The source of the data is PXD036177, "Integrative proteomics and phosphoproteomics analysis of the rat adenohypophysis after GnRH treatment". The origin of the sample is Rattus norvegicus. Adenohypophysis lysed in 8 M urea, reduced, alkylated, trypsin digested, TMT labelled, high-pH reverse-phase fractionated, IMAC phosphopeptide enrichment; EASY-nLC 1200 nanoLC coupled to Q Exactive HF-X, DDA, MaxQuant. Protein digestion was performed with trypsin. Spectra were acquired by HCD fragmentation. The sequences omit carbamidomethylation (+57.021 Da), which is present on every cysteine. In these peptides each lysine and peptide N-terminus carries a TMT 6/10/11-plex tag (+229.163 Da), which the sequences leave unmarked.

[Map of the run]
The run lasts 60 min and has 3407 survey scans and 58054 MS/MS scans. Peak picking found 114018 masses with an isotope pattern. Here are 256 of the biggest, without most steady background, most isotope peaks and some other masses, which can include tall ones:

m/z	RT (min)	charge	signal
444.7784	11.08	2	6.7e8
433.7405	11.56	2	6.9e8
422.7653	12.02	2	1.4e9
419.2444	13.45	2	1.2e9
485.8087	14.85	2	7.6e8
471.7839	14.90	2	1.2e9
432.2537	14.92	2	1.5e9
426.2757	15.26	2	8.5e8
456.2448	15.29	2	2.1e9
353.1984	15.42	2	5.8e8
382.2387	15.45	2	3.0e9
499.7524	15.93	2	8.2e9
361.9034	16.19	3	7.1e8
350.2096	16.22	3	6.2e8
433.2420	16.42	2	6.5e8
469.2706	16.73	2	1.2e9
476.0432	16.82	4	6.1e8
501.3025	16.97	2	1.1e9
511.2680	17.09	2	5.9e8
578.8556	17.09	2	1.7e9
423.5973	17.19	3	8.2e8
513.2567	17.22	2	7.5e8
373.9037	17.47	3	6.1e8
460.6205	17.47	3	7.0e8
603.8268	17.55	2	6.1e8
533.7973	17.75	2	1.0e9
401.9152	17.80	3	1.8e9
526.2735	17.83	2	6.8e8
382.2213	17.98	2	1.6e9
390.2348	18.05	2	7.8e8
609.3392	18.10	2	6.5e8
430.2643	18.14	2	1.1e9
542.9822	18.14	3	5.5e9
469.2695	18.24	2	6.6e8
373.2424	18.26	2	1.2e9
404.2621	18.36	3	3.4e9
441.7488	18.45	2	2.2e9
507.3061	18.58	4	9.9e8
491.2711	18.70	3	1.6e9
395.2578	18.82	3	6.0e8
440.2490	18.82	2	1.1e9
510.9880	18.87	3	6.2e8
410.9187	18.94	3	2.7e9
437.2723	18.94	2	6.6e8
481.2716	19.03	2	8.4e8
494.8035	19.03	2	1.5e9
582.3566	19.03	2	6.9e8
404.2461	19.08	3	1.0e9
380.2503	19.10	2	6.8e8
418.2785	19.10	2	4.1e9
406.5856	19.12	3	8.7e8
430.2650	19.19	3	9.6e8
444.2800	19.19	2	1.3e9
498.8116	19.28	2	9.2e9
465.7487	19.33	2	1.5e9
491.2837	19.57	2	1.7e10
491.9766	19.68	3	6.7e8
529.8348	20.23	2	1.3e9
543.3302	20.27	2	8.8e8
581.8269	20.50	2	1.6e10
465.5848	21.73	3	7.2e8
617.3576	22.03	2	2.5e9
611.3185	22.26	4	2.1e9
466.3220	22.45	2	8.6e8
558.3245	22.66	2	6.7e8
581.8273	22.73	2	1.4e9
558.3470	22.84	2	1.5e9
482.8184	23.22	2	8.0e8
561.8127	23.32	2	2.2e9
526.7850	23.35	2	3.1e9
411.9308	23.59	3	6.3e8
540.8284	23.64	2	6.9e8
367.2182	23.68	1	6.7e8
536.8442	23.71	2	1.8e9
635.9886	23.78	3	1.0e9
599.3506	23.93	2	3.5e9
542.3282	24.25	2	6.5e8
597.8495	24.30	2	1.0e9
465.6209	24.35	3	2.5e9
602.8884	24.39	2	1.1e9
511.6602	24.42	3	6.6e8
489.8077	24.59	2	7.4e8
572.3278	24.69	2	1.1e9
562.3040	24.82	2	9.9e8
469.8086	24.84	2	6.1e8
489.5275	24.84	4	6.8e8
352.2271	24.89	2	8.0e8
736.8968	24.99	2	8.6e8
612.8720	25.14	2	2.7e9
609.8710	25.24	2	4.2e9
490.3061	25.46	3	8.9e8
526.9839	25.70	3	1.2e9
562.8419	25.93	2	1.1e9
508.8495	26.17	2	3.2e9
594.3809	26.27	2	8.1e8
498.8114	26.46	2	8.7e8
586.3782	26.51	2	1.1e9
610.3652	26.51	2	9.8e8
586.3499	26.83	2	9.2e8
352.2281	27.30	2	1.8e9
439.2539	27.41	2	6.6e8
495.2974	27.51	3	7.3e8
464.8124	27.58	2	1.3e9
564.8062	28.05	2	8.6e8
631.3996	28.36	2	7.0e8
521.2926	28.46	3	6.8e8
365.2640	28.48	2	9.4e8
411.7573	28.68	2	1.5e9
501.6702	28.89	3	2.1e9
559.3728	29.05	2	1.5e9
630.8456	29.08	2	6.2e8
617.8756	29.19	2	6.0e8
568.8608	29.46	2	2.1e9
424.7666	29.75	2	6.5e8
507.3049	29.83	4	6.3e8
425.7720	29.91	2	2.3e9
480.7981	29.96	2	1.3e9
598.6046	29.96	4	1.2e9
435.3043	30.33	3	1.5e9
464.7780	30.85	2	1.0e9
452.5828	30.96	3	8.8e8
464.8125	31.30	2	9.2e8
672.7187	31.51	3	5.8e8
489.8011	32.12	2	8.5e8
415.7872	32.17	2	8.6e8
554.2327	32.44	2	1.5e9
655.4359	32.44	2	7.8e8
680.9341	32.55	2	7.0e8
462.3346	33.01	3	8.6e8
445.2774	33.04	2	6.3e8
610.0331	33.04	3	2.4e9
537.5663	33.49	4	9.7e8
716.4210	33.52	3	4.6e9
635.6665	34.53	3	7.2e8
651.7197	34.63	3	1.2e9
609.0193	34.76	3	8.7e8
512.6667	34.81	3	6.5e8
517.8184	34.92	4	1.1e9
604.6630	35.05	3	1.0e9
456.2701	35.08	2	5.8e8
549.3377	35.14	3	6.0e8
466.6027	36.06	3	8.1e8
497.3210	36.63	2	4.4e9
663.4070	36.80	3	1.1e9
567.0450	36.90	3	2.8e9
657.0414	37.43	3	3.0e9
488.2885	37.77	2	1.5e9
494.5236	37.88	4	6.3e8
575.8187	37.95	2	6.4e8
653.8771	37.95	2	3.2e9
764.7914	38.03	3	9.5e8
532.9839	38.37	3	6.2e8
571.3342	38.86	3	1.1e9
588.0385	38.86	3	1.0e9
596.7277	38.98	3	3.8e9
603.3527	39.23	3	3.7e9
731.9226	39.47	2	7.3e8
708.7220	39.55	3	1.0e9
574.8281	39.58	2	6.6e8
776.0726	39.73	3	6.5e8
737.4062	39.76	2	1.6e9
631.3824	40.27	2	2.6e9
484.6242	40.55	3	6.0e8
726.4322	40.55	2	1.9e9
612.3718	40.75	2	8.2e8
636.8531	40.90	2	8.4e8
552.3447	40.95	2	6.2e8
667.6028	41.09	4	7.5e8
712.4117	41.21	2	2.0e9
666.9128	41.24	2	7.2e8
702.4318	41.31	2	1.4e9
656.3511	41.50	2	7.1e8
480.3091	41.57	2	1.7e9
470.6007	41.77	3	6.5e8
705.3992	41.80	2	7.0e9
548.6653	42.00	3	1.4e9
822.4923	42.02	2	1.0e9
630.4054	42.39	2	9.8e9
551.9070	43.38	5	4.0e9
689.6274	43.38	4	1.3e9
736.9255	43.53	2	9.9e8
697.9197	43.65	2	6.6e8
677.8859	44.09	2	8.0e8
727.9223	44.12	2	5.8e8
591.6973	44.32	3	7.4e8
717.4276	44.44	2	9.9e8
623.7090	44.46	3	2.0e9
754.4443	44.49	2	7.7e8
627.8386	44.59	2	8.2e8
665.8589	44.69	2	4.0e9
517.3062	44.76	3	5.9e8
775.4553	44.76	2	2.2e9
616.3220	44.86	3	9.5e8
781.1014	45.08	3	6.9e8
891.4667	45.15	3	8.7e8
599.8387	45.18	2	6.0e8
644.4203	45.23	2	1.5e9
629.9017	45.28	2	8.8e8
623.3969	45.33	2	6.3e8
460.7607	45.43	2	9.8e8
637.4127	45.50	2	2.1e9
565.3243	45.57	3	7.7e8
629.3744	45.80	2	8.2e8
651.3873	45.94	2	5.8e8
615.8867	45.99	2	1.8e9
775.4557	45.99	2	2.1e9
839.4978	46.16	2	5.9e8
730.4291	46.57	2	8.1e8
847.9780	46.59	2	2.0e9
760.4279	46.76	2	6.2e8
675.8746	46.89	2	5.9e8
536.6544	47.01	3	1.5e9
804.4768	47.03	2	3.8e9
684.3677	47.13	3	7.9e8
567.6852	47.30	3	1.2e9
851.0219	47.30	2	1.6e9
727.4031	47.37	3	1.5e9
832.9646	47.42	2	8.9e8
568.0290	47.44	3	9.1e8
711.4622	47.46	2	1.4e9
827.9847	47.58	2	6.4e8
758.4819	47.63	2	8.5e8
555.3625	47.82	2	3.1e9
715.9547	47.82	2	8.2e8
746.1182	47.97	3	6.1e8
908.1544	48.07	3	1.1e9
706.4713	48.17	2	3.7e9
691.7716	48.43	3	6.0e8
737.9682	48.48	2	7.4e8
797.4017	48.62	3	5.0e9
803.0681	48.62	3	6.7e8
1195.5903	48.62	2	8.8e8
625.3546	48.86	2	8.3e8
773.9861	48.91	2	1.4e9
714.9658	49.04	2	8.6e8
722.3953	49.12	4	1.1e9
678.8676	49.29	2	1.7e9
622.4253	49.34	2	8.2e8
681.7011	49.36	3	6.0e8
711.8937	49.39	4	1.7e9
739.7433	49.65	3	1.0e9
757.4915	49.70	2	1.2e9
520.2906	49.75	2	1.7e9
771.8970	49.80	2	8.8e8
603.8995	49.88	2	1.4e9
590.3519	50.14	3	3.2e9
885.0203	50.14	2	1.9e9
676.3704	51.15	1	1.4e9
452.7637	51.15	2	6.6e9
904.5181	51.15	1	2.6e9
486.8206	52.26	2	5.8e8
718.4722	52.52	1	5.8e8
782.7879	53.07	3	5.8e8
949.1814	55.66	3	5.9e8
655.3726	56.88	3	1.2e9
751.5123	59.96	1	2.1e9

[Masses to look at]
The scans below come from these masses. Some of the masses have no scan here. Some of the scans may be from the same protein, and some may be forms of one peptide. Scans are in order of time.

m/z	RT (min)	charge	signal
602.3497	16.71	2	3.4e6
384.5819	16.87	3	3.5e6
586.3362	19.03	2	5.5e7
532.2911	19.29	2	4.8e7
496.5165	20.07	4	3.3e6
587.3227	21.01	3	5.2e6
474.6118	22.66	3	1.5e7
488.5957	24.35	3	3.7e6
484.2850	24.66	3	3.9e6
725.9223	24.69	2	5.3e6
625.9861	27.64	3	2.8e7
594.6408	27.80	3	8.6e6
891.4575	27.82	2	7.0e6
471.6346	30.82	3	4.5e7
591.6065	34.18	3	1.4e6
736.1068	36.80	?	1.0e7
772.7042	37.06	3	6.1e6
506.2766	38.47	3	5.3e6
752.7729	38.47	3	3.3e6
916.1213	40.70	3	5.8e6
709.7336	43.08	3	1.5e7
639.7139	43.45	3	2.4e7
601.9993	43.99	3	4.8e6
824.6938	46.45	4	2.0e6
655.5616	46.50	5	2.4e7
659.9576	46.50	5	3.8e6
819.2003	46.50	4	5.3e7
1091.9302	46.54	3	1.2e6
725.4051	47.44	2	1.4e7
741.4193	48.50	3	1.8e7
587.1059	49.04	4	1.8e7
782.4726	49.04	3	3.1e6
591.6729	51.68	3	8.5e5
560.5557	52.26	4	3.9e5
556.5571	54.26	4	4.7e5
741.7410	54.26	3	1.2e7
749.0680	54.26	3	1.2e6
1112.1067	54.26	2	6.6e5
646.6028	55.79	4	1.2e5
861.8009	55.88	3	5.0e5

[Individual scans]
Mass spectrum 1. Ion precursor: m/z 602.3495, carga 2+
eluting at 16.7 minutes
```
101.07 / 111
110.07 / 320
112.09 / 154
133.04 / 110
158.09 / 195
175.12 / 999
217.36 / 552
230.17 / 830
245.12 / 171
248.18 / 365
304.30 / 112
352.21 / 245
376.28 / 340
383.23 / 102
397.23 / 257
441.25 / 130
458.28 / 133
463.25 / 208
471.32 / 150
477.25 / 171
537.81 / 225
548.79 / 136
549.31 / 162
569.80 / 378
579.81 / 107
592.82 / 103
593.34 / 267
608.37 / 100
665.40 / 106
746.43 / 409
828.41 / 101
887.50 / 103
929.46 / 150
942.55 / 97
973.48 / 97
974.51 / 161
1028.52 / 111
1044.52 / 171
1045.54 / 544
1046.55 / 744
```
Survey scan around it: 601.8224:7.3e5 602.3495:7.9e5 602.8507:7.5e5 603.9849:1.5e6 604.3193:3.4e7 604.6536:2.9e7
What each peak is:
mz,ion
175.12,y(1)
458.28,y(4)
887.50,y(8)
746.43,b(5)
942.55,b(7)
158.09,y(1)-NH3
245.12,y(2)-NH3
441.25,y(4)-NH3
593.34,prec-H2O++
101.07,imm(Q)
112.09,imm(R-NH3)
230.17,cleaved tag
Top hit: STLSQPVSR
Conf.: 98%
Next best: nothing close

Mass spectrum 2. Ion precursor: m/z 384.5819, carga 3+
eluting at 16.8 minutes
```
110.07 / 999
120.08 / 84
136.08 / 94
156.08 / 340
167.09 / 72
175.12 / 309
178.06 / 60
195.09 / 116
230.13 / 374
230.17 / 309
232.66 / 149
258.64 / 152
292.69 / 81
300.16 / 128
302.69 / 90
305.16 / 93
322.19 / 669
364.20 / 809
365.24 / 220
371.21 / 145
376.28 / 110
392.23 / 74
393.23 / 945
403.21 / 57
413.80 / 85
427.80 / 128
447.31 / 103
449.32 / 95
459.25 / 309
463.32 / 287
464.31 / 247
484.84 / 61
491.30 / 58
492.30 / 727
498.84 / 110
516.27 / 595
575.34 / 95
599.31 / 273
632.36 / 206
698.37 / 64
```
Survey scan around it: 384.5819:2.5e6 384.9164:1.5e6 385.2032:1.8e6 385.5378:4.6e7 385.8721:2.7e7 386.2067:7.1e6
What each peak is:
mz,ion
156.08,y(1)
427.80,b(4)++
463.32,b(5)++
498.84,b(6)++
110.07,imm(H)
230.17,cleaved tag
Top hit: KPGLAAH
Conf.: 35%
Next best: nothing close

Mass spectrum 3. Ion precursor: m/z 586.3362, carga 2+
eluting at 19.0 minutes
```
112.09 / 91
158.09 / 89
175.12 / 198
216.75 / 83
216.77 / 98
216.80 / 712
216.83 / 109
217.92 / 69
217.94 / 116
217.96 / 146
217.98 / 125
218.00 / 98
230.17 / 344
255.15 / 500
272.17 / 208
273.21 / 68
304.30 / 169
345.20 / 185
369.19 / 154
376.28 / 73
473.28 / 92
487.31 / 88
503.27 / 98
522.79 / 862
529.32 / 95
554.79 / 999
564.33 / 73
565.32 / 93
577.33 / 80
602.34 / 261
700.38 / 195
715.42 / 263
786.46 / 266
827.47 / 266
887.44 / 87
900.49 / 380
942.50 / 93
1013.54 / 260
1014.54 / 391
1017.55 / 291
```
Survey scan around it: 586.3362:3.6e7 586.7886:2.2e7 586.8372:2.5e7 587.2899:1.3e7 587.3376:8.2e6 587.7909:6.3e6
What each peak is:
mz,ion
175.12,y(1)
272.17,y(2)
827.47,y(8)
345.20,b(1)
503.27,b(3)
602.34,b(4)
715.42,b(5)
786.46,b(6)
900.49,b(7)
158.09,y(1)-NH3
255.15,y(2)-NH3
369.19,y(3)-NH3
577.33,prec-H2O++
112.09,imm(R-NH3)
230.17,cleaved tag
Top hit: DGTVLANPR
Conf.: 99%
Next best: nothing close

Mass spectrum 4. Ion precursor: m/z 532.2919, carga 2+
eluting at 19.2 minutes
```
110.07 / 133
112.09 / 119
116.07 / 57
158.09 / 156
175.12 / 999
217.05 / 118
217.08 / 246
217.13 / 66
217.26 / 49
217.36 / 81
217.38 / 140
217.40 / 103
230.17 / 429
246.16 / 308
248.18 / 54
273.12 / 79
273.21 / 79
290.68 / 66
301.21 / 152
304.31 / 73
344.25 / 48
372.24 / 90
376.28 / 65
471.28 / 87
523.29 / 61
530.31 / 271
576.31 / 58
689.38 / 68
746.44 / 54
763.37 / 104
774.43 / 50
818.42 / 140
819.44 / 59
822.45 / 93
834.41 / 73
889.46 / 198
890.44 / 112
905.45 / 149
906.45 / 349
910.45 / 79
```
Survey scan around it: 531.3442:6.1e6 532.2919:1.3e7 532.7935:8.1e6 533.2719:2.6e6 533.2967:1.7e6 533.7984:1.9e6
What each peak is:
mz,ion
175.12,y(1)
763.37,y(7)
301.21,b(1)
372.24,b(2)
530.31,b(4)
774.43,b(6)
889.46,b(7)
158.09,y(1)-NH3
273.12,y(2)-NH3
273.21,a(1)
344.25,a(2)
746.44,a(6)
523.29,prec-H2O++
112.09,imm(R-NH3)
230.17,cleaved tag
Top hit: AATGPFDR
Conf.: 65%
Next best: nothing close

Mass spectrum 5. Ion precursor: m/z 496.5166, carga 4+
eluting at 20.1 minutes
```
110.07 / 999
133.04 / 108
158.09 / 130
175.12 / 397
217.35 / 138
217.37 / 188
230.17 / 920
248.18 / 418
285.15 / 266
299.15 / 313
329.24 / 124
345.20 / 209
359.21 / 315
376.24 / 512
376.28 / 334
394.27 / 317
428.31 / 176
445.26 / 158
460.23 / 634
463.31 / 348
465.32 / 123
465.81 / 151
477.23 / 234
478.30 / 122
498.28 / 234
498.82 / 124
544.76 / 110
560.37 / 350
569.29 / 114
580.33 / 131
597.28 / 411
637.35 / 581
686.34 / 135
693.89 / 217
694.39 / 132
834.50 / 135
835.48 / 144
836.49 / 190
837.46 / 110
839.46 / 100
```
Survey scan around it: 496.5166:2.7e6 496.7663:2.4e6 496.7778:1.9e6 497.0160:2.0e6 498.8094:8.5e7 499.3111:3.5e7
What each peak is:
mz,ion
376.28,y(1)
463.31,y(2)
560.37,y(3)
580.33,y(8)++
637.35,y(9)++
693.89,y(10)++
345.20,b(1)
460.23,b(2)
597.28,b(3)
299.15,b(3)++
569.29,a(3)
110.07,imm(H)
133.04,imm(C(cam))
230.17,cleaved tag
Top hit: N[Deamidated]DHLNVRPSCPSK
Conf.: 99%
Next best: nothing close

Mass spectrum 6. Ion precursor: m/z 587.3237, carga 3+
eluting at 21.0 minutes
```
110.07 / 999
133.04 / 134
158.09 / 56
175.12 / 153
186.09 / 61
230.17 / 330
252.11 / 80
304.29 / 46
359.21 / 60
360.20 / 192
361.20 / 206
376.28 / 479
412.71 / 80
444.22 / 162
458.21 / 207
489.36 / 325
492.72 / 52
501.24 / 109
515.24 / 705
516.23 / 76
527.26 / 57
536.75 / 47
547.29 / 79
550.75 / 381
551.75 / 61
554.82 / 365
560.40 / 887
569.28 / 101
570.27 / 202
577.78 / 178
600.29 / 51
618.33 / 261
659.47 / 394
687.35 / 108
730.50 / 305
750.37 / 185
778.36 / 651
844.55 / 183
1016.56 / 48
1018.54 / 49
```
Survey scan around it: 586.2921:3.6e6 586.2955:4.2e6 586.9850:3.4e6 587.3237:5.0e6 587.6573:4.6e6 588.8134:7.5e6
What each peak is:
mz,ion
376.28,y(1)
489.36,y(2)
560.40,y(3)
659.47,y(4)
730.50,y(5)
844.55,y(6)
359.21,b(1)
547.29,b(3)
618.33,b(4)
778.36,b(5)
458.21,b(6)++
515.24,b(7)++
550.75,b(8)++
600.29,b(9)++
750.37,a(5)
158.09,internal NA-CO
186.09,internal NA
252.11,internal HN
110.07,imm(H)
133.04,imm(C(cam))
230.17,cleaved tag
Top hit: ETSACHNAVALK as its M+1 isotope
Conf.: 99%
Next best: nothing close

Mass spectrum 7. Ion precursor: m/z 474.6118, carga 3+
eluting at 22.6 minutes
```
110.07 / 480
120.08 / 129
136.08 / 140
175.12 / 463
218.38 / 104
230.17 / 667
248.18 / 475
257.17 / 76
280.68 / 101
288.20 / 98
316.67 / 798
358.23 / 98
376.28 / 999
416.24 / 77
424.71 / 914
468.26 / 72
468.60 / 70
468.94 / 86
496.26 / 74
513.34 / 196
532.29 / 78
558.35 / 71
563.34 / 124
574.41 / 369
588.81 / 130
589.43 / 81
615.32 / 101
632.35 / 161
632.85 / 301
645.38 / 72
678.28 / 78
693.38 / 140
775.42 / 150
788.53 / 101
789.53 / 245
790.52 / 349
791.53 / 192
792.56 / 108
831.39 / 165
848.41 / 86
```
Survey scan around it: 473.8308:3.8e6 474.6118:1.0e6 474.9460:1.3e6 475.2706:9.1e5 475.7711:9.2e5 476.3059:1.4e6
What each peak is:
mz,ion
376.28,y(1)
574.41,y(3)
316.67,b(3)++
848.41,b(5)
424.71,b(5)++
831.39,b(5)-NH3
468.60,prec-H2O+++
468.94,prec-NH3+++
230.17,cleaved tag
Top hit: RMDTDVVK
Conf.: 90%
Next best: nothing close

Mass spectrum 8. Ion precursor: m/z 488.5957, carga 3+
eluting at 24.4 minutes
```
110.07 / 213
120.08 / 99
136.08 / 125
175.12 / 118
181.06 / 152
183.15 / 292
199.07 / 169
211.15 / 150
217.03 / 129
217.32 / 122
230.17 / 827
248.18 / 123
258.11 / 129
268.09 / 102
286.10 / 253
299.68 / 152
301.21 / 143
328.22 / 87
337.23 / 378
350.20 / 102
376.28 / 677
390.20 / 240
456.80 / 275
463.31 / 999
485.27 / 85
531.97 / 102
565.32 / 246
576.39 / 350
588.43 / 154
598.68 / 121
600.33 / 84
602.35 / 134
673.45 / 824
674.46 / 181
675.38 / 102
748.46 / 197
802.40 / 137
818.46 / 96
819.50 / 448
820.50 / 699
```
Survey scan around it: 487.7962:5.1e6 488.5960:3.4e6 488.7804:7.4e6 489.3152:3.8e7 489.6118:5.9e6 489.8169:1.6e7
What each peak is:
mz,ion
175.12,y(1)
802.40,y(7)
301.21,b(1)
565.32,b(3)
136.08,imm(Y)
230.17,cleaved tag
Top hit: AYTPPSDLQSR
Conf.: 50%
Next best: nothing close

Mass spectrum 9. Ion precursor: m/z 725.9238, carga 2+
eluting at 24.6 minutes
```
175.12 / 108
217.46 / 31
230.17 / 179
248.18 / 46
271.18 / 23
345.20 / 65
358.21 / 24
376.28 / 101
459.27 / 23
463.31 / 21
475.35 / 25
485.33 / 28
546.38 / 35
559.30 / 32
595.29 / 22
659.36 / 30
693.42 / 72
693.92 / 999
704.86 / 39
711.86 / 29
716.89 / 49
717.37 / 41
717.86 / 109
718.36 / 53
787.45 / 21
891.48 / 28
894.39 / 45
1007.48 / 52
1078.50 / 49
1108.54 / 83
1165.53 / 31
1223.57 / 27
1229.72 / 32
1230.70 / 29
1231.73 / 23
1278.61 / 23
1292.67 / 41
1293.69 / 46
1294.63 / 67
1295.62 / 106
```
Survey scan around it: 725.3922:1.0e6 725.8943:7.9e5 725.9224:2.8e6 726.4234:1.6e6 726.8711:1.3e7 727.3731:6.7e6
What each peak is:
mz,ion
376.28,y(1)
475.35,y(2)
546.38,y(3)
459.27,b(3)
659.36,b(5)
693.92,prec-CH4SO++
230.17,cleaved tag
Top hit: GTAAEM[Oxidation]VAVK
Conf.: 90%
Next best: nothing close

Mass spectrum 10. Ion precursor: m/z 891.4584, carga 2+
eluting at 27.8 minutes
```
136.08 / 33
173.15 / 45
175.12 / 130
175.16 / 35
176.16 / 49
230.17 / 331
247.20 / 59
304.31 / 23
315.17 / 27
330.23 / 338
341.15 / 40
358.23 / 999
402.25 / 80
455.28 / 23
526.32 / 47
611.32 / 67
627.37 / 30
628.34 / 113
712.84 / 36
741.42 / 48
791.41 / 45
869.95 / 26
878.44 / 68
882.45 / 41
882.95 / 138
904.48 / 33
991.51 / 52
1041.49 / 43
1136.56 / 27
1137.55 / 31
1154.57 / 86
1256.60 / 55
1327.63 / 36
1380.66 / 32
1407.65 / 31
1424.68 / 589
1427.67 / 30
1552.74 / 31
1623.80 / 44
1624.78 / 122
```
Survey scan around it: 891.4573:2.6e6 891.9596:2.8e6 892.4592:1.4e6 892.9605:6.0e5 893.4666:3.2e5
What each peak is:
mz,ion
175.12,y(1)
402.25,y(3)
628.34,y(5)
791.41,y(6)
878.44,y(7)
1041.49,y(8)
1256.60,y(10)
1327.63,y(11)
1424.68,y(12)
712.84,y(12)++
358.23,b(1)
455.28,b(2)
526.32,b(3)
627.37,b(4)
741.42,b(5)
904.48,b(6)
991.51,b(7)
1154.57,b(8)
1380.66,b(10)
611.32,y(5)-NH3
1407.65,y(12)-NH3
1136.56,b(8)-H2O
1137.55,b(8)-NH3
330.23,a(1)
882.45,prec-H2O++
882.95,prec-NH3++
341.15,internal PEN
136.08,imm(Y)
230.17,cleaved tag
Top hit: QPATNYSYPENIR
Conf.: 99%
Next best: nothing close

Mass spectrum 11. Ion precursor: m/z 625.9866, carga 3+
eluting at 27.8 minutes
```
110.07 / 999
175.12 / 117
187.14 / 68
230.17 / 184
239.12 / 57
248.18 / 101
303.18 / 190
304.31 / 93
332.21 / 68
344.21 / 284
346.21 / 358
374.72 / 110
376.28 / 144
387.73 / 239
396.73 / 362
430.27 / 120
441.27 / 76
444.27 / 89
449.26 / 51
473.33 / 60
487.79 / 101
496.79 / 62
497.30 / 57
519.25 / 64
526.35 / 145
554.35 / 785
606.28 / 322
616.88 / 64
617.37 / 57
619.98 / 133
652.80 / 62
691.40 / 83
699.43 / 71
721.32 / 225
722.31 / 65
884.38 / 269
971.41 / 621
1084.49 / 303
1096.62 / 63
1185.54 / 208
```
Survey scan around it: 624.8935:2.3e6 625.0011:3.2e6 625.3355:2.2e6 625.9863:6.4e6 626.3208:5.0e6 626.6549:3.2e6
What each peak is:
mz,ion
175.12,y(1)
303.18,y(2)
519.25,y(4)
606.28,y(5)
721.32,y(6)
884.38,y(7)
971.41,y(8)
1084.49,y(9)
1185.54,y(10)
344.21,b(1)
441.27,b(2)
554.35,b(3)
691.40,b(4)
346.21,b(4)++
396.73,b(5)++
496.79,b(7)++
652.80,y(11)-H2O++
387.73,b(5)-H2O++
444.27,b(6)-H2O++
487.79,b(7)-H2O++
526.35,a(3)
619.98,prec-H2O+++
239.12,internal HT
110.07,imm(H)
230.17,cleaved tag
Top hit: NPLHTLSYDSSEQR
Conf.: 99%
Next best: nothing close

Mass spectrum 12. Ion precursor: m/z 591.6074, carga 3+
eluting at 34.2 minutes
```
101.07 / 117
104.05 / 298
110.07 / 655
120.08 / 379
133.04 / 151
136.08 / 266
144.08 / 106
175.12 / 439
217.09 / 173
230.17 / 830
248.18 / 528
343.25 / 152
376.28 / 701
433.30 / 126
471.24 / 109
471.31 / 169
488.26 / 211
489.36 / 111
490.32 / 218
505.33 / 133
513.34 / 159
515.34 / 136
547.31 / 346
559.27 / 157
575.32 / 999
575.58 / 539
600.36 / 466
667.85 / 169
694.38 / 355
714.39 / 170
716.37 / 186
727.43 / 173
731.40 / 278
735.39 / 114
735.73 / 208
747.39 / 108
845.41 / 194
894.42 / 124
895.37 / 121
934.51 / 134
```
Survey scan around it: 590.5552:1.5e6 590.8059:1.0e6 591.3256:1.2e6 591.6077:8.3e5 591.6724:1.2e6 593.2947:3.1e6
What each peak is:
mz,ion
175.12,y(1)
895.37,y(7)
343.25,b(1)
471.31,b(2)
600.36,b(3)
731.40,b(4)
101.07,imm(Q)
104.05,imm(M)
133.04,imm(C(cam))
230.17,cleaved tag
Top hit: LQEMM[Oxidation]ATMCQER
Conf.: 60%
Next best: LQEM[Oxidation]MATMCQER, probability 30%; LQEMMATM[Oxidation]CQER, probability 10%
These differ only in where the modification sits.

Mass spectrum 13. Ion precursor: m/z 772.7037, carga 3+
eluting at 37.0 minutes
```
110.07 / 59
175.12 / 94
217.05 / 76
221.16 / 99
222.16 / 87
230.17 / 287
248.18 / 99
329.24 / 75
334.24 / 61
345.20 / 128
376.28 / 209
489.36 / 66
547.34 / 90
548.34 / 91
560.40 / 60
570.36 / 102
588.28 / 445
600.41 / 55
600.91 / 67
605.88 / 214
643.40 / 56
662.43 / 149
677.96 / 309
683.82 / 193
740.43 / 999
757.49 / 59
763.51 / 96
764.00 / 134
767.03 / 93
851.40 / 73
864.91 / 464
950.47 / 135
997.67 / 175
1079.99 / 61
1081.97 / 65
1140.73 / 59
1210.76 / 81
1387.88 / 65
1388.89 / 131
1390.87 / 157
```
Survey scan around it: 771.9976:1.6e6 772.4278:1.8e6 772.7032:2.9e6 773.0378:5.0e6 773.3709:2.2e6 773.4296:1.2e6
What each peak is:
mz,ion
175.12,y(1)
851.40,y(8)
950.47,y(9)
864.91,y(15)++
588.28,b(3)
683.82,b(9)++
767.03,prec-NH3+++
230.17,cleaved tag
Top hit: NEDYRALCDVGTAISCSR
Conf.: 60%
Next best: nothing close

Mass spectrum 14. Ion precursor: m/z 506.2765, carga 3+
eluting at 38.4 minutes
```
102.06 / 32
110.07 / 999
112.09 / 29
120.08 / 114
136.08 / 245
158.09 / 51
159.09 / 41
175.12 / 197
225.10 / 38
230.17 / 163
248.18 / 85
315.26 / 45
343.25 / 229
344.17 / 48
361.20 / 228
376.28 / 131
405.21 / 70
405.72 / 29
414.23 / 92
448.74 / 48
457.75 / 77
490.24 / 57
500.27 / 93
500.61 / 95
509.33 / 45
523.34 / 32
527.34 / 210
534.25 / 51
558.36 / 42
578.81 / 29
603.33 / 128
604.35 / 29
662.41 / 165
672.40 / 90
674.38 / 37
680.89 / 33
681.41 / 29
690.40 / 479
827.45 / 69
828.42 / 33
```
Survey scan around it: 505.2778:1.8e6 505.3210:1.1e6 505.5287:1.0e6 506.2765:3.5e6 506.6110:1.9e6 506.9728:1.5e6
What each peak is:
mz,ion
175.12,y(1)
361.20,y(2)
490.24,y(3)
603.33,y(4)
343.25,b(1)
527.34,b(3)
690.40,b(4)
414.23,b(5)++
457.75,b(6)++
158.09,y(1)-NH3
344.17,y(2)-NH3
405.21,y(6)-H2O++
509.33,b(3)-H2O
672.40,b(4)-H2O
448.74,b(6)-H2O++
315.26,a(1)
662.41,a(4)
500.27,prec-H2O+++
225.10,internal HS
102.06,imm(E)
110.07,imm(H)
112.09,imm(R-NH3)
136.08,imm(Y)
159.09,imm(W)
230.17,cleaved tag
500.61,prec-H2O+++ isotope
Top hit: LPSYHSLEWR
Conf.: 99%
Next best: nothing close

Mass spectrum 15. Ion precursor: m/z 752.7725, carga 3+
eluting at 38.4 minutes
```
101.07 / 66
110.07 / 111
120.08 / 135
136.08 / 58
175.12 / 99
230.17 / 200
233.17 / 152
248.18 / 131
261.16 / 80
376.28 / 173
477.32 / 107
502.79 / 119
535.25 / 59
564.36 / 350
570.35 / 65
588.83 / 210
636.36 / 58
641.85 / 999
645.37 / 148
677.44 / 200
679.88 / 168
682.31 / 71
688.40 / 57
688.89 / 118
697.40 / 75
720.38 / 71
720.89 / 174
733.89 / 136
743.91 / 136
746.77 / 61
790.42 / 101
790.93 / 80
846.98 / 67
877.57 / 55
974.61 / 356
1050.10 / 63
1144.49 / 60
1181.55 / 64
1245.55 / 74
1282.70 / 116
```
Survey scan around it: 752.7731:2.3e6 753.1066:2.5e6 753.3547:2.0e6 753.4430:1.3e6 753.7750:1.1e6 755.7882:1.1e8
What each peak is:
mz,ion
376.28,y(1)
477.32,y(2)
564.36,y(3)
677.44,y(4)
877.57,y(6)
974.61,y(7)
1282.70,b(11)
641.85,b(11)++
733.89,b(13)++
846.98,b(15)++
746.77,prec-H2O+++
230.17,cleaved tag
Top hit: GGPRPVSSSIDPSLLSTK
Conf.: 99%
Next best: nothing close

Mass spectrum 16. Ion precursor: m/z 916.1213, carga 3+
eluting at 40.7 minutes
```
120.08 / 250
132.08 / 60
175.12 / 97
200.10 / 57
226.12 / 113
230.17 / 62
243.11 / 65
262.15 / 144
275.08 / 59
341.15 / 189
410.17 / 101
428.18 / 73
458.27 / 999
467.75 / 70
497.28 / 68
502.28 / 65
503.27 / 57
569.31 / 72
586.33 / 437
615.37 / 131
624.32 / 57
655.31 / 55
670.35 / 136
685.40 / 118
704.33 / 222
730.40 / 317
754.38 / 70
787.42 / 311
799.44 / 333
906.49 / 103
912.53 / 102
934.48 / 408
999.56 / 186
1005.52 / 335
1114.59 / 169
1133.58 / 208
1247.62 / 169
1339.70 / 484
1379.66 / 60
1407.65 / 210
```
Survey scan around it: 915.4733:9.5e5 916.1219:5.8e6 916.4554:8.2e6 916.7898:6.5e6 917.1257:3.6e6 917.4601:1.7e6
What each peak is:
mz,ion
175.12,y(1)
262.15,y(2)
458.27,y(4)
586.33,y(5)
685.40,y(6)
799.44,y(7)
912.53,y(8)
999.56,y(9)
1114.59,y(10)
1339.70,y(12)
670.35,y(12)++
502.28,b(3)
615.37,b(4)
730.40,b(5)
787.42,b(6)
934.48,b(7)
1005.52,b(8)
1133.58,b(9)
1247.62,b(10)
1407.65,b(11)
569.31,y(5)-NH3
906.49,a(7)
1379.66,a(11)
200.10,internal AQ
226.12,internal PQ
243.11,internal QN
275.08,internal NC
341.15,internal PQD
428.18,internal PQDS
655.31,internal PQDSIN
120.08,imm(F)
230.17,cleaved tag
Top hit: ANSLDGFAQNCPQDSINVQPVSR
Conf.: 99%
Next best: nothing close

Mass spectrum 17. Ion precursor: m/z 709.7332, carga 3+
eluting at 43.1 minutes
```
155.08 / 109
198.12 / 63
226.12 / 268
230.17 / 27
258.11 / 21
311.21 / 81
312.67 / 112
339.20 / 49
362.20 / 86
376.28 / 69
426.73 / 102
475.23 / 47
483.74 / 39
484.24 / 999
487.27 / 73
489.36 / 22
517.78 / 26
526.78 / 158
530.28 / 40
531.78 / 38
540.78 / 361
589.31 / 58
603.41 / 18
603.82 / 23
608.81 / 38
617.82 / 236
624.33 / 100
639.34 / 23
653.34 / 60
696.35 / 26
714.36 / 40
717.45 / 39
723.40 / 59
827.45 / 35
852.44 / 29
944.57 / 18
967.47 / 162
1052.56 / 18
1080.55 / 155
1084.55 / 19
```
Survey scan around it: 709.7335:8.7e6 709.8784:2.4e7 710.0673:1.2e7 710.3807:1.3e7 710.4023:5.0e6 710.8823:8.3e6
What each peak is:
mz,ion
376.28,y(1)
489.36,y(2)
603.41,y(3)
717.45,y(4)
944.57,y(6)
530.28,b(3)
714.36,b(5)
827.45,b(6)
1084.55,b(8)
696.35,b(5)-H2O
230.17,cleaved tag
Top hit: ANDPSLQEVNLNNIK
Conf.: 90%
Next best: nothing close

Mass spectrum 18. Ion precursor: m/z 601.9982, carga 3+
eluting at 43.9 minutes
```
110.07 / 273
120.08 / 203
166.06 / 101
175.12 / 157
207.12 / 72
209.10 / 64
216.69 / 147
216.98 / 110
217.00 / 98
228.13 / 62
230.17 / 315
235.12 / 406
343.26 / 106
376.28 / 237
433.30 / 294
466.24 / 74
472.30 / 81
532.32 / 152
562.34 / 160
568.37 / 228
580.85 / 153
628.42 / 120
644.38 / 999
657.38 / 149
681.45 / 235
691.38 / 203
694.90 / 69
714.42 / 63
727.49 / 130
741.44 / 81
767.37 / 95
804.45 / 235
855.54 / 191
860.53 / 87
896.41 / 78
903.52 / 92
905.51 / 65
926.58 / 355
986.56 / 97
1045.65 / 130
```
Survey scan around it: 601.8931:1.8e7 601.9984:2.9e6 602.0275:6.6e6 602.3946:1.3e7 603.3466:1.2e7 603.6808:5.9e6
What each peak is:
mz,ion
175.12,y(1)
466.24,y(3)
767.37,y(6)
896.41,y(7)
568.37,b(4)
681.45,b(5)
230.17,cleaved tag
Top hit: GPALLVQESVDYQR
Conf.: 90%
Next best: nothing close

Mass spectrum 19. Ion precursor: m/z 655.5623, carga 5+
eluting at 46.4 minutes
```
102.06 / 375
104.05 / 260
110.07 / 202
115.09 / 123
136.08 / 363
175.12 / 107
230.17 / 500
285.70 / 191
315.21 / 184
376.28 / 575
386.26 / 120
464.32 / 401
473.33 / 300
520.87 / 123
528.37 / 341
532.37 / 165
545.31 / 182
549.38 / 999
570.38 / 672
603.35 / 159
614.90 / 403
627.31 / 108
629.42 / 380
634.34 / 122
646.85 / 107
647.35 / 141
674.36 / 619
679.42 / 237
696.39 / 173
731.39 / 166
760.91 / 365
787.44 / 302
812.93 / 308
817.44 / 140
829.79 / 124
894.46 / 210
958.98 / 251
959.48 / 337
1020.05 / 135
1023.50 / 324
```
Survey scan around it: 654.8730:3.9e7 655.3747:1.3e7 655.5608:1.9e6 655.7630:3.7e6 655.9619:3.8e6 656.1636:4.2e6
What each peak is:
mz,ion
376.28,y(1)
473.33,y(2)
570.38,y(3)
285.70,y(3)++
464.32,y(4)++
520.87,y(5)++
549.38,y(6)++
614.90,y(7)++
679.42,y(8)++
1020.05,y(13)++
829.79,y(17)+++
545.31,b(3)
674.36,b(4)
787.44,b(5)
731.39,b(11)++
812.93,b(12)++
894.46,b(13)++
958.98,b(14)++
1023.50,b(15)++
528.37,internal GIK
102.06,imm(E)
104.05,imm(M)
110.07,imm(H)
136.08,imm(Y)
230.17,cleaved tag
959.48,b(14)++ isotope
Top hit: ESVELPLTHPEYYEEMGIKPPK
Conf.: 99%
Next best: nothing close

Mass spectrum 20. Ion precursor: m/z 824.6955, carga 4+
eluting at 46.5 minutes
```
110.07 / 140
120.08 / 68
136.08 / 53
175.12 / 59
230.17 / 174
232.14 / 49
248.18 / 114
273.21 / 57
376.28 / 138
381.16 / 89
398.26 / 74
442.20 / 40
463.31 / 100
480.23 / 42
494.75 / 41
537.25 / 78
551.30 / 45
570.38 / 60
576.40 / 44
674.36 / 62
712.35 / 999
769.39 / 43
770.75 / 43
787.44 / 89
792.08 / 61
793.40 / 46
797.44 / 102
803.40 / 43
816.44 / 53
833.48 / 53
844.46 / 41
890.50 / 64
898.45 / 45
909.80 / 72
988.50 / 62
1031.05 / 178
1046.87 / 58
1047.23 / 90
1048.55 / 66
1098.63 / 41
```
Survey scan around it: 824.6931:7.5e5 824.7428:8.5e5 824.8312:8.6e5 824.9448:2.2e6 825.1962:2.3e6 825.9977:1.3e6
What each peak is:
mz,ion
376.28,y(1)
570.38,y(3)
1031.05,y(13)++
674.36,b(4)
787.44,b(5)
1098.63,b(8)
110.07,imm(H)
136.08,imm(Y)
230.17,cleaved tag
Top hit: ESVELPLTHPEYYEEMGIKPPK and a sodium ion in place of a proton (+21.982 Da), position not fixed by the fragments
Conf.: 40%
Next best: nothing close

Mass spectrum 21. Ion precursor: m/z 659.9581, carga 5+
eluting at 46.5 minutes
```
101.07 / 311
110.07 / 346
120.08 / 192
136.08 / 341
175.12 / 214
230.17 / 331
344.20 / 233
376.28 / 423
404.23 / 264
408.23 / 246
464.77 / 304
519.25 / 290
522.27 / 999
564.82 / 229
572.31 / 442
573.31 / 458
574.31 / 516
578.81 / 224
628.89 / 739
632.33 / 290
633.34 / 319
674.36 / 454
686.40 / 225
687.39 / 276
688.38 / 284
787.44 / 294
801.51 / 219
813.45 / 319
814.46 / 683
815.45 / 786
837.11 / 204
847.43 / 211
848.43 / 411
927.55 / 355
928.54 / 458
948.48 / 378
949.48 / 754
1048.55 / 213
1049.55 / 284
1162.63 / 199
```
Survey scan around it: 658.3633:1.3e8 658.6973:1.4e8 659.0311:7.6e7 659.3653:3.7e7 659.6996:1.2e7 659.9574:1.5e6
What each peak is:
mz,ion
376.28,y(1)
837.11,y(17)+++
674.36,b(4)
787.44,b(5)
110.07,imm(H)
136.08,imm(Y)
230.17,cleaved tag
Top hit: ESVELPLTHPEYYEEMGIKPPK, carrying a sodium ion in place of a proton (+21.982 Da) at an undetermined site
Conf.: 40%
Next best: nothing close

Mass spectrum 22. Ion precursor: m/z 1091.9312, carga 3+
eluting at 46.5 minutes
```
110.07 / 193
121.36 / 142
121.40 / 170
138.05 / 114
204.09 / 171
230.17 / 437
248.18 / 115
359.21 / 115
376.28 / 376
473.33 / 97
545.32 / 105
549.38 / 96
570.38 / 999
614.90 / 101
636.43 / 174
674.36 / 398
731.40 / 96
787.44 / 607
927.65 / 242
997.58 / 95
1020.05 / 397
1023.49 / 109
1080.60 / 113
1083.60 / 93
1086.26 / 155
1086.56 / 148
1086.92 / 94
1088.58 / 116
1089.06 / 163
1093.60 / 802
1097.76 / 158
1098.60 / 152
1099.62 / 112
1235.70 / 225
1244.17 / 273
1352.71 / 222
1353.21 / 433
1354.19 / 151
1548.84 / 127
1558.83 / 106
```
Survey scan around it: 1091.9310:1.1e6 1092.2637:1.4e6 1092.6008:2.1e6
Same neutral mass as scan 19, at another charge and at about the same time. Shared peaks include that scan's b(11)++, b(15)++, y(1), y(2), y(3), y(6)++, y(7)++ and y(13)++.
What each peak is:
mz,ion
376.28,y(1)
473.33,y(2)
570.38,y(3)
927.65,y(4)
1097.76,y(6)
549.38,y(6)++
614.90,y(7)++
1020.05,y(13)++
1088.58,y(14)++
1244.17,y(17)++
359.21,b(1)
545.32,b(3)
674.36,b(4)
787.44,b(5)
997.58,b(7)
1235.70,b(9)
731.40,b(11)++
1023.49,b(15)++
1352.71,b(19)++
1080.60,b(8)-H2O
1086.26,prec-NH3+++
110.07,imm(H)
230.17,cleaved tag
1353.21,b(19)++ isotope
Top hit: ESVELPLTHPEYYEEMGIKPPK
Conf.: 99%
Next best: nothing close

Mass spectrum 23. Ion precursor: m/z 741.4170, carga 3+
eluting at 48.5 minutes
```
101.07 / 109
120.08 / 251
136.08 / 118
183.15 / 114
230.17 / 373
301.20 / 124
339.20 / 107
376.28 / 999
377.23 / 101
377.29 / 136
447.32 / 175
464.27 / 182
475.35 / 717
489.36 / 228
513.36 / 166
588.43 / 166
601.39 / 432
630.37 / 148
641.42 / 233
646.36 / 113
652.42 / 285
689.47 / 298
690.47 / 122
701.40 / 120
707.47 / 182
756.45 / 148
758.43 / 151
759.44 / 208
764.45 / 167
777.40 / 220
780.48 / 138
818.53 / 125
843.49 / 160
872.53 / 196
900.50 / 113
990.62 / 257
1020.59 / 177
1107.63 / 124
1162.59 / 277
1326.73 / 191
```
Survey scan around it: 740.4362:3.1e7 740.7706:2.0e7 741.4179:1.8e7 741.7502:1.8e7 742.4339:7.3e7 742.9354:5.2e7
What each peak is:
mz,ion
376.28,y(1)
489.36,y(2)
652.42,y(3)
780.48,y(4)
990.62,y(6)
630.37,b(4)
701.40,b(5)
758.43,b(6)
339.20,internal PLQ
101.07,imm(Q)
136.08,imm(Y)
230.17,cleaved tag
Top hit: ALTDAGCNLSPLQYIK
Conf.: 99%
Next best: nothing close

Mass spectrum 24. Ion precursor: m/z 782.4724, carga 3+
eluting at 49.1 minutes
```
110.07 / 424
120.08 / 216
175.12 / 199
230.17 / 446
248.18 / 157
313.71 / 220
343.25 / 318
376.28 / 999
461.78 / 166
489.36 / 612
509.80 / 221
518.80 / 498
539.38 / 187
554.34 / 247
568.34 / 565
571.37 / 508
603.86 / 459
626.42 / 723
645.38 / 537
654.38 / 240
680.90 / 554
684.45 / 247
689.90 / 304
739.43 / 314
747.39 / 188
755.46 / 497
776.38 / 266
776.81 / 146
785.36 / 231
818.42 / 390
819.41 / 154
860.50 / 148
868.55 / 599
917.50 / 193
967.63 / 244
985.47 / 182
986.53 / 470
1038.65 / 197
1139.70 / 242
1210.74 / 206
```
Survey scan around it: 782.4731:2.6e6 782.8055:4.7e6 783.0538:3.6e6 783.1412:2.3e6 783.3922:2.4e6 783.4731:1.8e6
What each peak is:
mz,ion
376.28,y(1)
489.36,y(2)
626.42,y(3)
313.71,y(3)++
755.46,y(4)
868.55,y(5)
967.63,y(6)
1038.65,y(7)
1139.70,y(8)
1210.74,y(9)
343.25,b(1)
571.37,b(3)
684.45,b(4)
461.78,b(6)++
518.80,b(7)++
568.34,b(8)++
603.86,b(9)++
654.38,b(10)++
689.90,b(11)++
739.43,b(12)++
860.50,b(14)++
509.80,b(7)-H2O++
645.38,b(10)-H2O++
680.90,b(11)-H2O++
110.07,imm(H)
230.17,cleaved tag
Top hit: LIDLHTNVATAVLEHIK
Conf.: 99%
Next best: nothing close

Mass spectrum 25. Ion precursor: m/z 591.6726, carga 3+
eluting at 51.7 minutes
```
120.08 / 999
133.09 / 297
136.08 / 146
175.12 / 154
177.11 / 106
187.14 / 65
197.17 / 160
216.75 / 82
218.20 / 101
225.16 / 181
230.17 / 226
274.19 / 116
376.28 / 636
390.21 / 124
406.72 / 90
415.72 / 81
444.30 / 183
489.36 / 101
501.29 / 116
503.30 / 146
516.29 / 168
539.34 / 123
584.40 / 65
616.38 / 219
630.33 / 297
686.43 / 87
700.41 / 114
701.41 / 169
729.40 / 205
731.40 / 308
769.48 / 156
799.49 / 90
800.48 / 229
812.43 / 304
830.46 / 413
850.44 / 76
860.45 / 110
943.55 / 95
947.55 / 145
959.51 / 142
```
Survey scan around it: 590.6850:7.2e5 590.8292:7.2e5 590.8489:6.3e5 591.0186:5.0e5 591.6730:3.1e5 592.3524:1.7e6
What each peak is:
mz,ion
175.12,y(1)
390.21,y(3)
503.30,y(4)
616.38,y(5)
731.40,y(6)
501.29,b(3)
630.33,b(4)
729.40,b(5)
812.43,b(6)-H2O
230.17,cleaved tag
Top hit: GVDEVTIVN[Deamidated]ILTNR
Conf.: 99%
Next best: nothing close

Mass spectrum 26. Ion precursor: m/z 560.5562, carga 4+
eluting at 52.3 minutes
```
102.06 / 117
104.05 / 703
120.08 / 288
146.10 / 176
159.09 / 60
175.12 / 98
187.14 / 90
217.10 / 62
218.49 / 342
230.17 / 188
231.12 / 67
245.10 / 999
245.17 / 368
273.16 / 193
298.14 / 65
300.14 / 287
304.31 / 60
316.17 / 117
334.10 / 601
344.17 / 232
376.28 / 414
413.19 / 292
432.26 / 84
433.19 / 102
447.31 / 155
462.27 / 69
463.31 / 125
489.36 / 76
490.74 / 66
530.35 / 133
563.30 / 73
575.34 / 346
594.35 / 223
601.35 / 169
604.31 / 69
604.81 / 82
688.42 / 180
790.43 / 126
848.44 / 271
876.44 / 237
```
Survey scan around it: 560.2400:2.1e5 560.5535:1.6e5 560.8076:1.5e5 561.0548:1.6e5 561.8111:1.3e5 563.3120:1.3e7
What each peak is:
mz,ion
376.28,y(1)
447.31,y(2)
594.35,y(3)
876.44,b(6)
530.35,y(3)-CH4SO
848.44,a(6)
104.05,imm(M)
230.17,cleaved tag
Top hit: MTLADDVTLDDLIM[Oxidation]AK
Conf.: 90%
Next best: nothing close

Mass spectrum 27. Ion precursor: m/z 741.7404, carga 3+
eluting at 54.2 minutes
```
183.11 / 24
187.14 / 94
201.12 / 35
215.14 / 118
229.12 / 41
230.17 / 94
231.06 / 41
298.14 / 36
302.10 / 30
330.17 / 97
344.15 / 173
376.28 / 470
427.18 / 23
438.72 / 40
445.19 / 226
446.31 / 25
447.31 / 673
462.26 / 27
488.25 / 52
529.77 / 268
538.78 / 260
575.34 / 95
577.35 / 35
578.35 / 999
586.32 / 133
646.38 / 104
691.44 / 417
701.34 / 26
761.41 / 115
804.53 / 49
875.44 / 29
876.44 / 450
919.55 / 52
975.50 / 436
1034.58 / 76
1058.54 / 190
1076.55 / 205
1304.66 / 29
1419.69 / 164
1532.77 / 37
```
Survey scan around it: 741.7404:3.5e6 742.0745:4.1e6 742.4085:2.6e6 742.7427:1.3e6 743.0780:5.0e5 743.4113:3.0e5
Compared with scan 26, this peptide measures about 16.00 Da lighter. The peaks in common include that scan's b(6), y(1) and y(2). Moved by the same mass: scan 26's y(3) to 578.35.
What each peak is:
mz,ion
376.28,y(1)
447.31,y(2)
578.35,y(3)
691.44,y(4)
804.53,y(5)
919.55,y(6)
1034.58,y(7)
462.26,b(2)
575.34,b(3)
646.38,b(4)
761.41,b(5)
876.44,b(6)
975.50,b(7)
1076.55,b(8)
1304.66,b(10)
1419.69,b(11)
1532.77,b(12)
1058.54,b(8)-H2O
183.11,internal VT-H2O
187.14,internal TL-CO
201.12,internal VT
215.14,internal TL
229.12,internal LD
231.06,internal DD
302.10,internal ADD
330.17,internal TLD
344.15,internal LDD
445.19,internal TLDD
230.17,cleaved tag
Top hit: MTLADDVTLDDLIMAK
Conf.: 99%
Next best: nothing close

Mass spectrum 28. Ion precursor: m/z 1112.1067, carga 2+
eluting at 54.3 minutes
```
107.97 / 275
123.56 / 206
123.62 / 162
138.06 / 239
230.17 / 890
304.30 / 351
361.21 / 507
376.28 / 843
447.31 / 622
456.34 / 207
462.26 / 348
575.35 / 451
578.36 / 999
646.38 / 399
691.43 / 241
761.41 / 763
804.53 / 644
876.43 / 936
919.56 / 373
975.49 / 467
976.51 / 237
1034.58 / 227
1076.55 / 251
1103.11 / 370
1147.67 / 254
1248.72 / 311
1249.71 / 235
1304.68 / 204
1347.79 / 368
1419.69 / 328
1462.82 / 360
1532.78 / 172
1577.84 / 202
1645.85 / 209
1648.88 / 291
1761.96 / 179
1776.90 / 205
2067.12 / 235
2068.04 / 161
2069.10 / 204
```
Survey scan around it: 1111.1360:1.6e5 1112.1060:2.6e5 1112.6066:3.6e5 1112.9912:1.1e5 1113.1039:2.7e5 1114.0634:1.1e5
The same neutral mass as scan 27, at another charge and at about the same time. The peaks in common include that scan's b(12), y(1), y(2), y(3), y(4), y(5), y(6) and y(7).
What each peak is:
mz,ion
376.28,y(1)
447.31,y(2)
578.36,y(3)
691.43,y(4)
804.53,y(5)
919.56,y(6)
1034.58,y(7)
1147.67,y(8)
1248.72,y(9)
1347.79,y(10)
1462.82,y(11)
1577.84,y(12)
1648.88,y(13)
1761.96,y(14)
361.21,b(1)
462.26,b(2)
575.35,b(3)
646.38,b(4)
761.41,b(5)
876.43,b(6)
975.49,b(7)
1076.55,b(8)
1304.68,b(10)
1419.69,b(11)
1532.78,b(12)
1645.85,b(13)
1776.90,b(14)
1103.11,prec-H2O++
230.17,cleaved tag
Top hit: MTLADDVTLDDLIMAK
Conf.: 99%
Next best: nothing close

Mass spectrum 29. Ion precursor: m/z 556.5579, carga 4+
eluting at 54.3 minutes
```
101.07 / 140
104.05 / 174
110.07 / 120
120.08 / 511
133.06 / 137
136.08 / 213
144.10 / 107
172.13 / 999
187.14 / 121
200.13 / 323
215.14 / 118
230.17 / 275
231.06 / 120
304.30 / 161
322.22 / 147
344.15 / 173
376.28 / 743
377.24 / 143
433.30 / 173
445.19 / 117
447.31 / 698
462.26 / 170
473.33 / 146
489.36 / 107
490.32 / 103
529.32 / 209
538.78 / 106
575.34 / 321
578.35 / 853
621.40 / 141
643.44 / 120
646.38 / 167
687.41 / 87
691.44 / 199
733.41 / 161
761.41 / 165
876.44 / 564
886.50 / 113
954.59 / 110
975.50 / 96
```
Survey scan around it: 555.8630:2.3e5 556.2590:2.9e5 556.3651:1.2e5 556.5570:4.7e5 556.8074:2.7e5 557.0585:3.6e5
The same neutral mass as scan 27, in a different charge state and at about the same time. Recurring here: scan 27's b(4), b(5), b(6), b(7), y(1), y(2), y(3) and y(4).
What each peak is:
mz,ion
376.28,y(1)
447.31,y(2)
578.35,y(3)
691.44,y(4)
462.26,b(2)
575.34,b(3)
646.38,b(4)
761.41,b(5)
876.44,b(6)
975.50,b(7)
733.41,a(5)
187.14,internal TL-CO
215.14,internal TL
231.06,internal DD
344.15,internal LDD
445.19,internal TLDD
104.05,imm(M)
230.17,cleaved tag
Top hit: MTLADDVTLDDLIMAK
Conf.: 99%
Next best: nothing close

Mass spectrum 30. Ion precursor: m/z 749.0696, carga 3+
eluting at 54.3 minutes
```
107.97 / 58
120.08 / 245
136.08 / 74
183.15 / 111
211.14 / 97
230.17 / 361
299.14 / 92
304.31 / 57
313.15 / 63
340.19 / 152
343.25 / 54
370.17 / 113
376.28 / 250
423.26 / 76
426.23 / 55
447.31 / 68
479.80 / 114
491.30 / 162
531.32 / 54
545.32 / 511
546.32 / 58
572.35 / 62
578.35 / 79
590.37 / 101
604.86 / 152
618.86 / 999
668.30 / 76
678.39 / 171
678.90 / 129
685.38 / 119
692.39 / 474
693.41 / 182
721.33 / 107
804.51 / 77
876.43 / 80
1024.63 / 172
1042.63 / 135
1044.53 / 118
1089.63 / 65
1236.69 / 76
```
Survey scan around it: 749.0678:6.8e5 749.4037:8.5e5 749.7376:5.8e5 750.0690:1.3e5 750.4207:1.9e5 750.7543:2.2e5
What each peak is:
mz,ion
376.28,y(1)
447.31,y(2)
578.35,y(3)
804.51,y(5)
685.38,y(10)++
876.43,b(6)
230.17,cleaved tag
Top hit: MTLADDVTLDDLIMAK and a sodium ion in place of a proton (+21.982 Da), position not fixed by the fragments
Conf.: 40%
Next best: nothing close

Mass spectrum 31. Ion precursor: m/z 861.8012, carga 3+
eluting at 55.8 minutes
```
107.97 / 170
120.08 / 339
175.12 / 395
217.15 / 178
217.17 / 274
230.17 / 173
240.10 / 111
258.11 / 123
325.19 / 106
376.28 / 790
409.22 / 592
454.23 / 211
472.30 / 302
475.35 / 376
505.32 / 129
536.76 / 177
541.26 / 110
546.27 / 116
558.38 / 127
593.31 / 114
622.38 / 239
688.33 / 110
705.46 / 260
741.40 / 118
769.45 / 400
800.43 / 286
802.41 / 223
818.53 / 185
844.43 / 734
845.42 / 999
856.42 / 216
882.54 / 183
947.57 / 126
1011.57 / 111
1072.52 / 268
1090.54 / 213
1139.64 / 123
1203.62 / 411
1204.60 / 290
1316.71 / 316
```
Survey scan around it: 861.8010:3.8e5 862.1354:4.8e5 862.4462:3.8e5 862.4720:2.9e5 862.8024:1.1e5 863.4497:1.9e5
What each peak is:
mz,ion
376.28,y(1)
475.35,y(2)
622.38,y(3)
769.45,y(4)
882.54,y(5)
1011.57,y(6)
1139.64,y(7)
472.30,b(2)
741.40,b(5)
856.42,b(6)
1090.54,b(8)
1203.62,b(9)
1316.71,b(10)
558.38,y(3)-CH4SO
947.57,y(6)-CH4SO
1072.52,b(8)-H2O
240.10,internal QE-H2O
258.11,internal QE
120.08,imm(F)
230.17,cleaved tag
Top hit: LEPGDDFSLIQQEIFM[Oxidation]VK
Conf.: 99%
Next best: nothing close

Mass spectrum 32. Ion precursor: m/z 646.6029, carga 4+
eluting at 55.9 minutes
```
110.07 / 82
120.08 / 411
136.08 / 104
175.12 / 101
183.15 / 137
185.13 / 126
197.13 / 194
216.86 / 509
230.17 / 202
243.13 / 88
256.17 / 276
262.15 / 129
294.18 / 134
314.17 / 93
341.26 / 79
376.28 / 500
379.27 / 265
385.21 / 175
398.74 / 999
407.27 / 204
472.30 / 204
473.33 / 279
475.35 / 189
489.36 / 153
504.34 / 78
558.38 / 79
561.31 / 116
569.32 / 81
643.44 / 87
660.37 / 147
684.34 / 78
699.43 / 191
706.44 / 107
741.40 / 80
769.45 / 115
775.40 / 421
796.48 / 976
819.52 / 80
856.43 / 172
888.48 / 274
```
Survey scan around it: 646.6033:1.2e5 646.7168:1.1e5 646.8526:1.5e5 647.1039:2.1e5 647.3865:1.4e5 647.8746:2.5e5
Same neutral mass as scan 31, in a different charge state and at about the same time. Recurring here: scan 31's b(2), b(5), b(6), y(1), y(2) and y(4).
What each peak is:
mz,ion
376.28,y(1)
475.35,y(2)
769.45,y(4)
472.30,b(2)
741.40,b(5)
856.43,b(6)
558.38,y(3)-CH4SO
120.08,imm(F)
230.17,cleaved tag
Top hit: LEPGDDFSLIQQEIFM[Oxidation]VK
Conf.: 90%
Next best: nothing close

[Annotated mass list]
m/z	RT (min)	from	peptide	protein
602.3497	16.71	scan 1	STLSQPVSR	Sphkap
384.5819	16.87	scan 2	KPGLAAH (only a guess)	Map4k5, if the peptide is right
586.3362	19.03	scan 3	DGTVLANPR	Osgep
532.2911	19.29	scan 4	AATGPFDR (uncertain)	Tmod2, if the peptide is right
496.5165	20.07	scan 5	N[Deamidated]DHLNVRPSCPSK	Sphkap
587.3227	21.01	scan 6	ETSACHNAVALK as its M+1 isotope	Sphkap
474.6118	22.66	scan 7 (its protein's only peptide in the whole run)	RMDTDVVK	Ube2h (rests on one peptide)
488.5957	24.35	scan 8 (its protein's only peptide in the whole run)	AYTPPSDLQSR (uncertain)	Large ribosomal subunit protein mL50 (A0A8I6AF38), if the peptide is right (rests on one peptide)
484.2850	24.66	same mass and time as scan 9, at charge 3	GTAAEM[Oxidation]VAVK	Scfd1
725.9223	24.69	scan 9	GTAAEM[Oxidation]VAVK	Scfd1
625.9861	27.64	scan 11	NPLHTLSYDSSEQR	Sphkap
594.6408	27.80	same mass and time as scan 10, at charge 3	QPATNYSYPENIR	Sphkap
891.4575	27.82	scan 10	QPATNYSYPENIR	Sphkap
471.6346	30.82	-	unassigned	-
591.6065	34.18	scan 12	LQEMM[Oxidation]ATMCQER (site uncertain)	Osgep
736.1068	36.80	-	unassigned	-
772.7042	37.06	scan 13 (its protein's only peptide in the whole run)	NEDYRALCDVGTAISCSR (uncertain)	Vkorc1, if the peptide is right (rests on one peptide)
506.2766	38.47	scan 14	LPSYHSLEWR	Commd2
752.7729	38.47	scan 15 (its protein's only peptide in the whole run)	GGPRPVSSSIDPSLLSTK	Nav1 (rests on one peptide)
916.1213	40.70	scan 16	ANSLDGFAQNCPQDSINVQPVSR	Sphkap
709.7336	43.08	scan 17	ANDPSLQEVNLNNIK	Tmod2
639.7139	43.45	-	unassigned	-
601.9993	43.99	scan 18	GPALLVQESVDYQR	Sphkap
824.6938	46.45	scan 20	ESVELPLTHPEYYEEMGIKPPK and a sodium ion in place of a proton (+21.982 Da), position not fixed by the fragments (only a guess)	Psmc1, if the peptide is right
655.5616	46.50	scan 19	ESVELPLTHPEYYEEMGIKPPK	Psmc1
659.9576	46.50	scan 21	ESVELPLTHPEYYEEMGIKPPK and a sodium ion in place of a proton (+21.982 Da), position not fixed by the fragments (only a guess)	Psmc1, if the peptide is right
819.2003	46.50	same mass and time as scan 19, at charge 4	ESVELPLTHPEYYEEMGIKPPK	Psmc1
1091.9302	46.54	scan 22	ESVELPLTHPEYYEEMGIKPPK	Psmc1
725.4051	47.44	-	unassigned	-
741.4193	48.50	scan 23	ALTDAGCNLSPLQYIK	Scfd1
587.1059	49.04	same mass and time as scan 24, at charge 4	LIDLHTNVATAVLEHIK	Scfd1
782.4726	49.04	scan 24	LIDLHTNVATAVLEHIK	Scfd1
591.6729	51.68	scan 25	GVDEVTIVN[Deamidated]ILTNR	Anxa2
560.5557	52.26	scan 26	MTLADDVTLDDLIM[Oxidation]AK	Psmc1
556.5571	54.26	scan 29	MTLADDVTLDDLIMAK	Psmc1
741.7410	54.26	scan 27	MTLADDVTLDDLIMAK	Psmc1
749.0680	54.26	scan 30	MTLADDVTLDDLIMAK plus a sodium ion in place of a proton (+21.982 Da), site not determined (only a guess)	Psmc1, if the peptide is right
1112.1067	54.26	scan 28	MTLADDVTLDDLIMAK	Psmc1
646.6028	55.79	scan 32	LEPGDDFSLIQQEIFM[Oxidation]VK	Map4k5
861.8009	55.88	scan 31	LEPGDDFSLIQQEIFM[Oxidation]VK	Map4k5

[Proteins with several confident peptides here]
- Scans 1, 5, 6, 10, 11, 16 and 18: 7 peptides of A-kinase anchor protein SPHKAP (Sphkap, P0C6C0). These scans cover residues 315-327, 822-835, 1085-1093, 1152-1164, 1238-1260, 1342-1355 and 1387-1398 of its 1683 residues.
- Scans 3 and 12: 2 peptides of tRNA N6-adenosine threonylcarbamoyltransferase (Osgep, Q9WVS2). These scans cover residues 21-29 and 269-280 of its 335 residues.
- Scans 9, 23 and 24: 3 peptides of Sec1 family domain-containing protein 1 (Scfd1, Q62991). These scans cover residues 210-219, 393-409 and 474-489 of its 637 residues.
- Scans 19, 22, 26, 27, 28 and 29: 2 peptides of 26S proteasome regulatory subunit 4 (Psmc1, P62193). These scans cover residues 199-220 and 372-387 of its 440 residues. Scans 20, 21 and 30 may belong here too.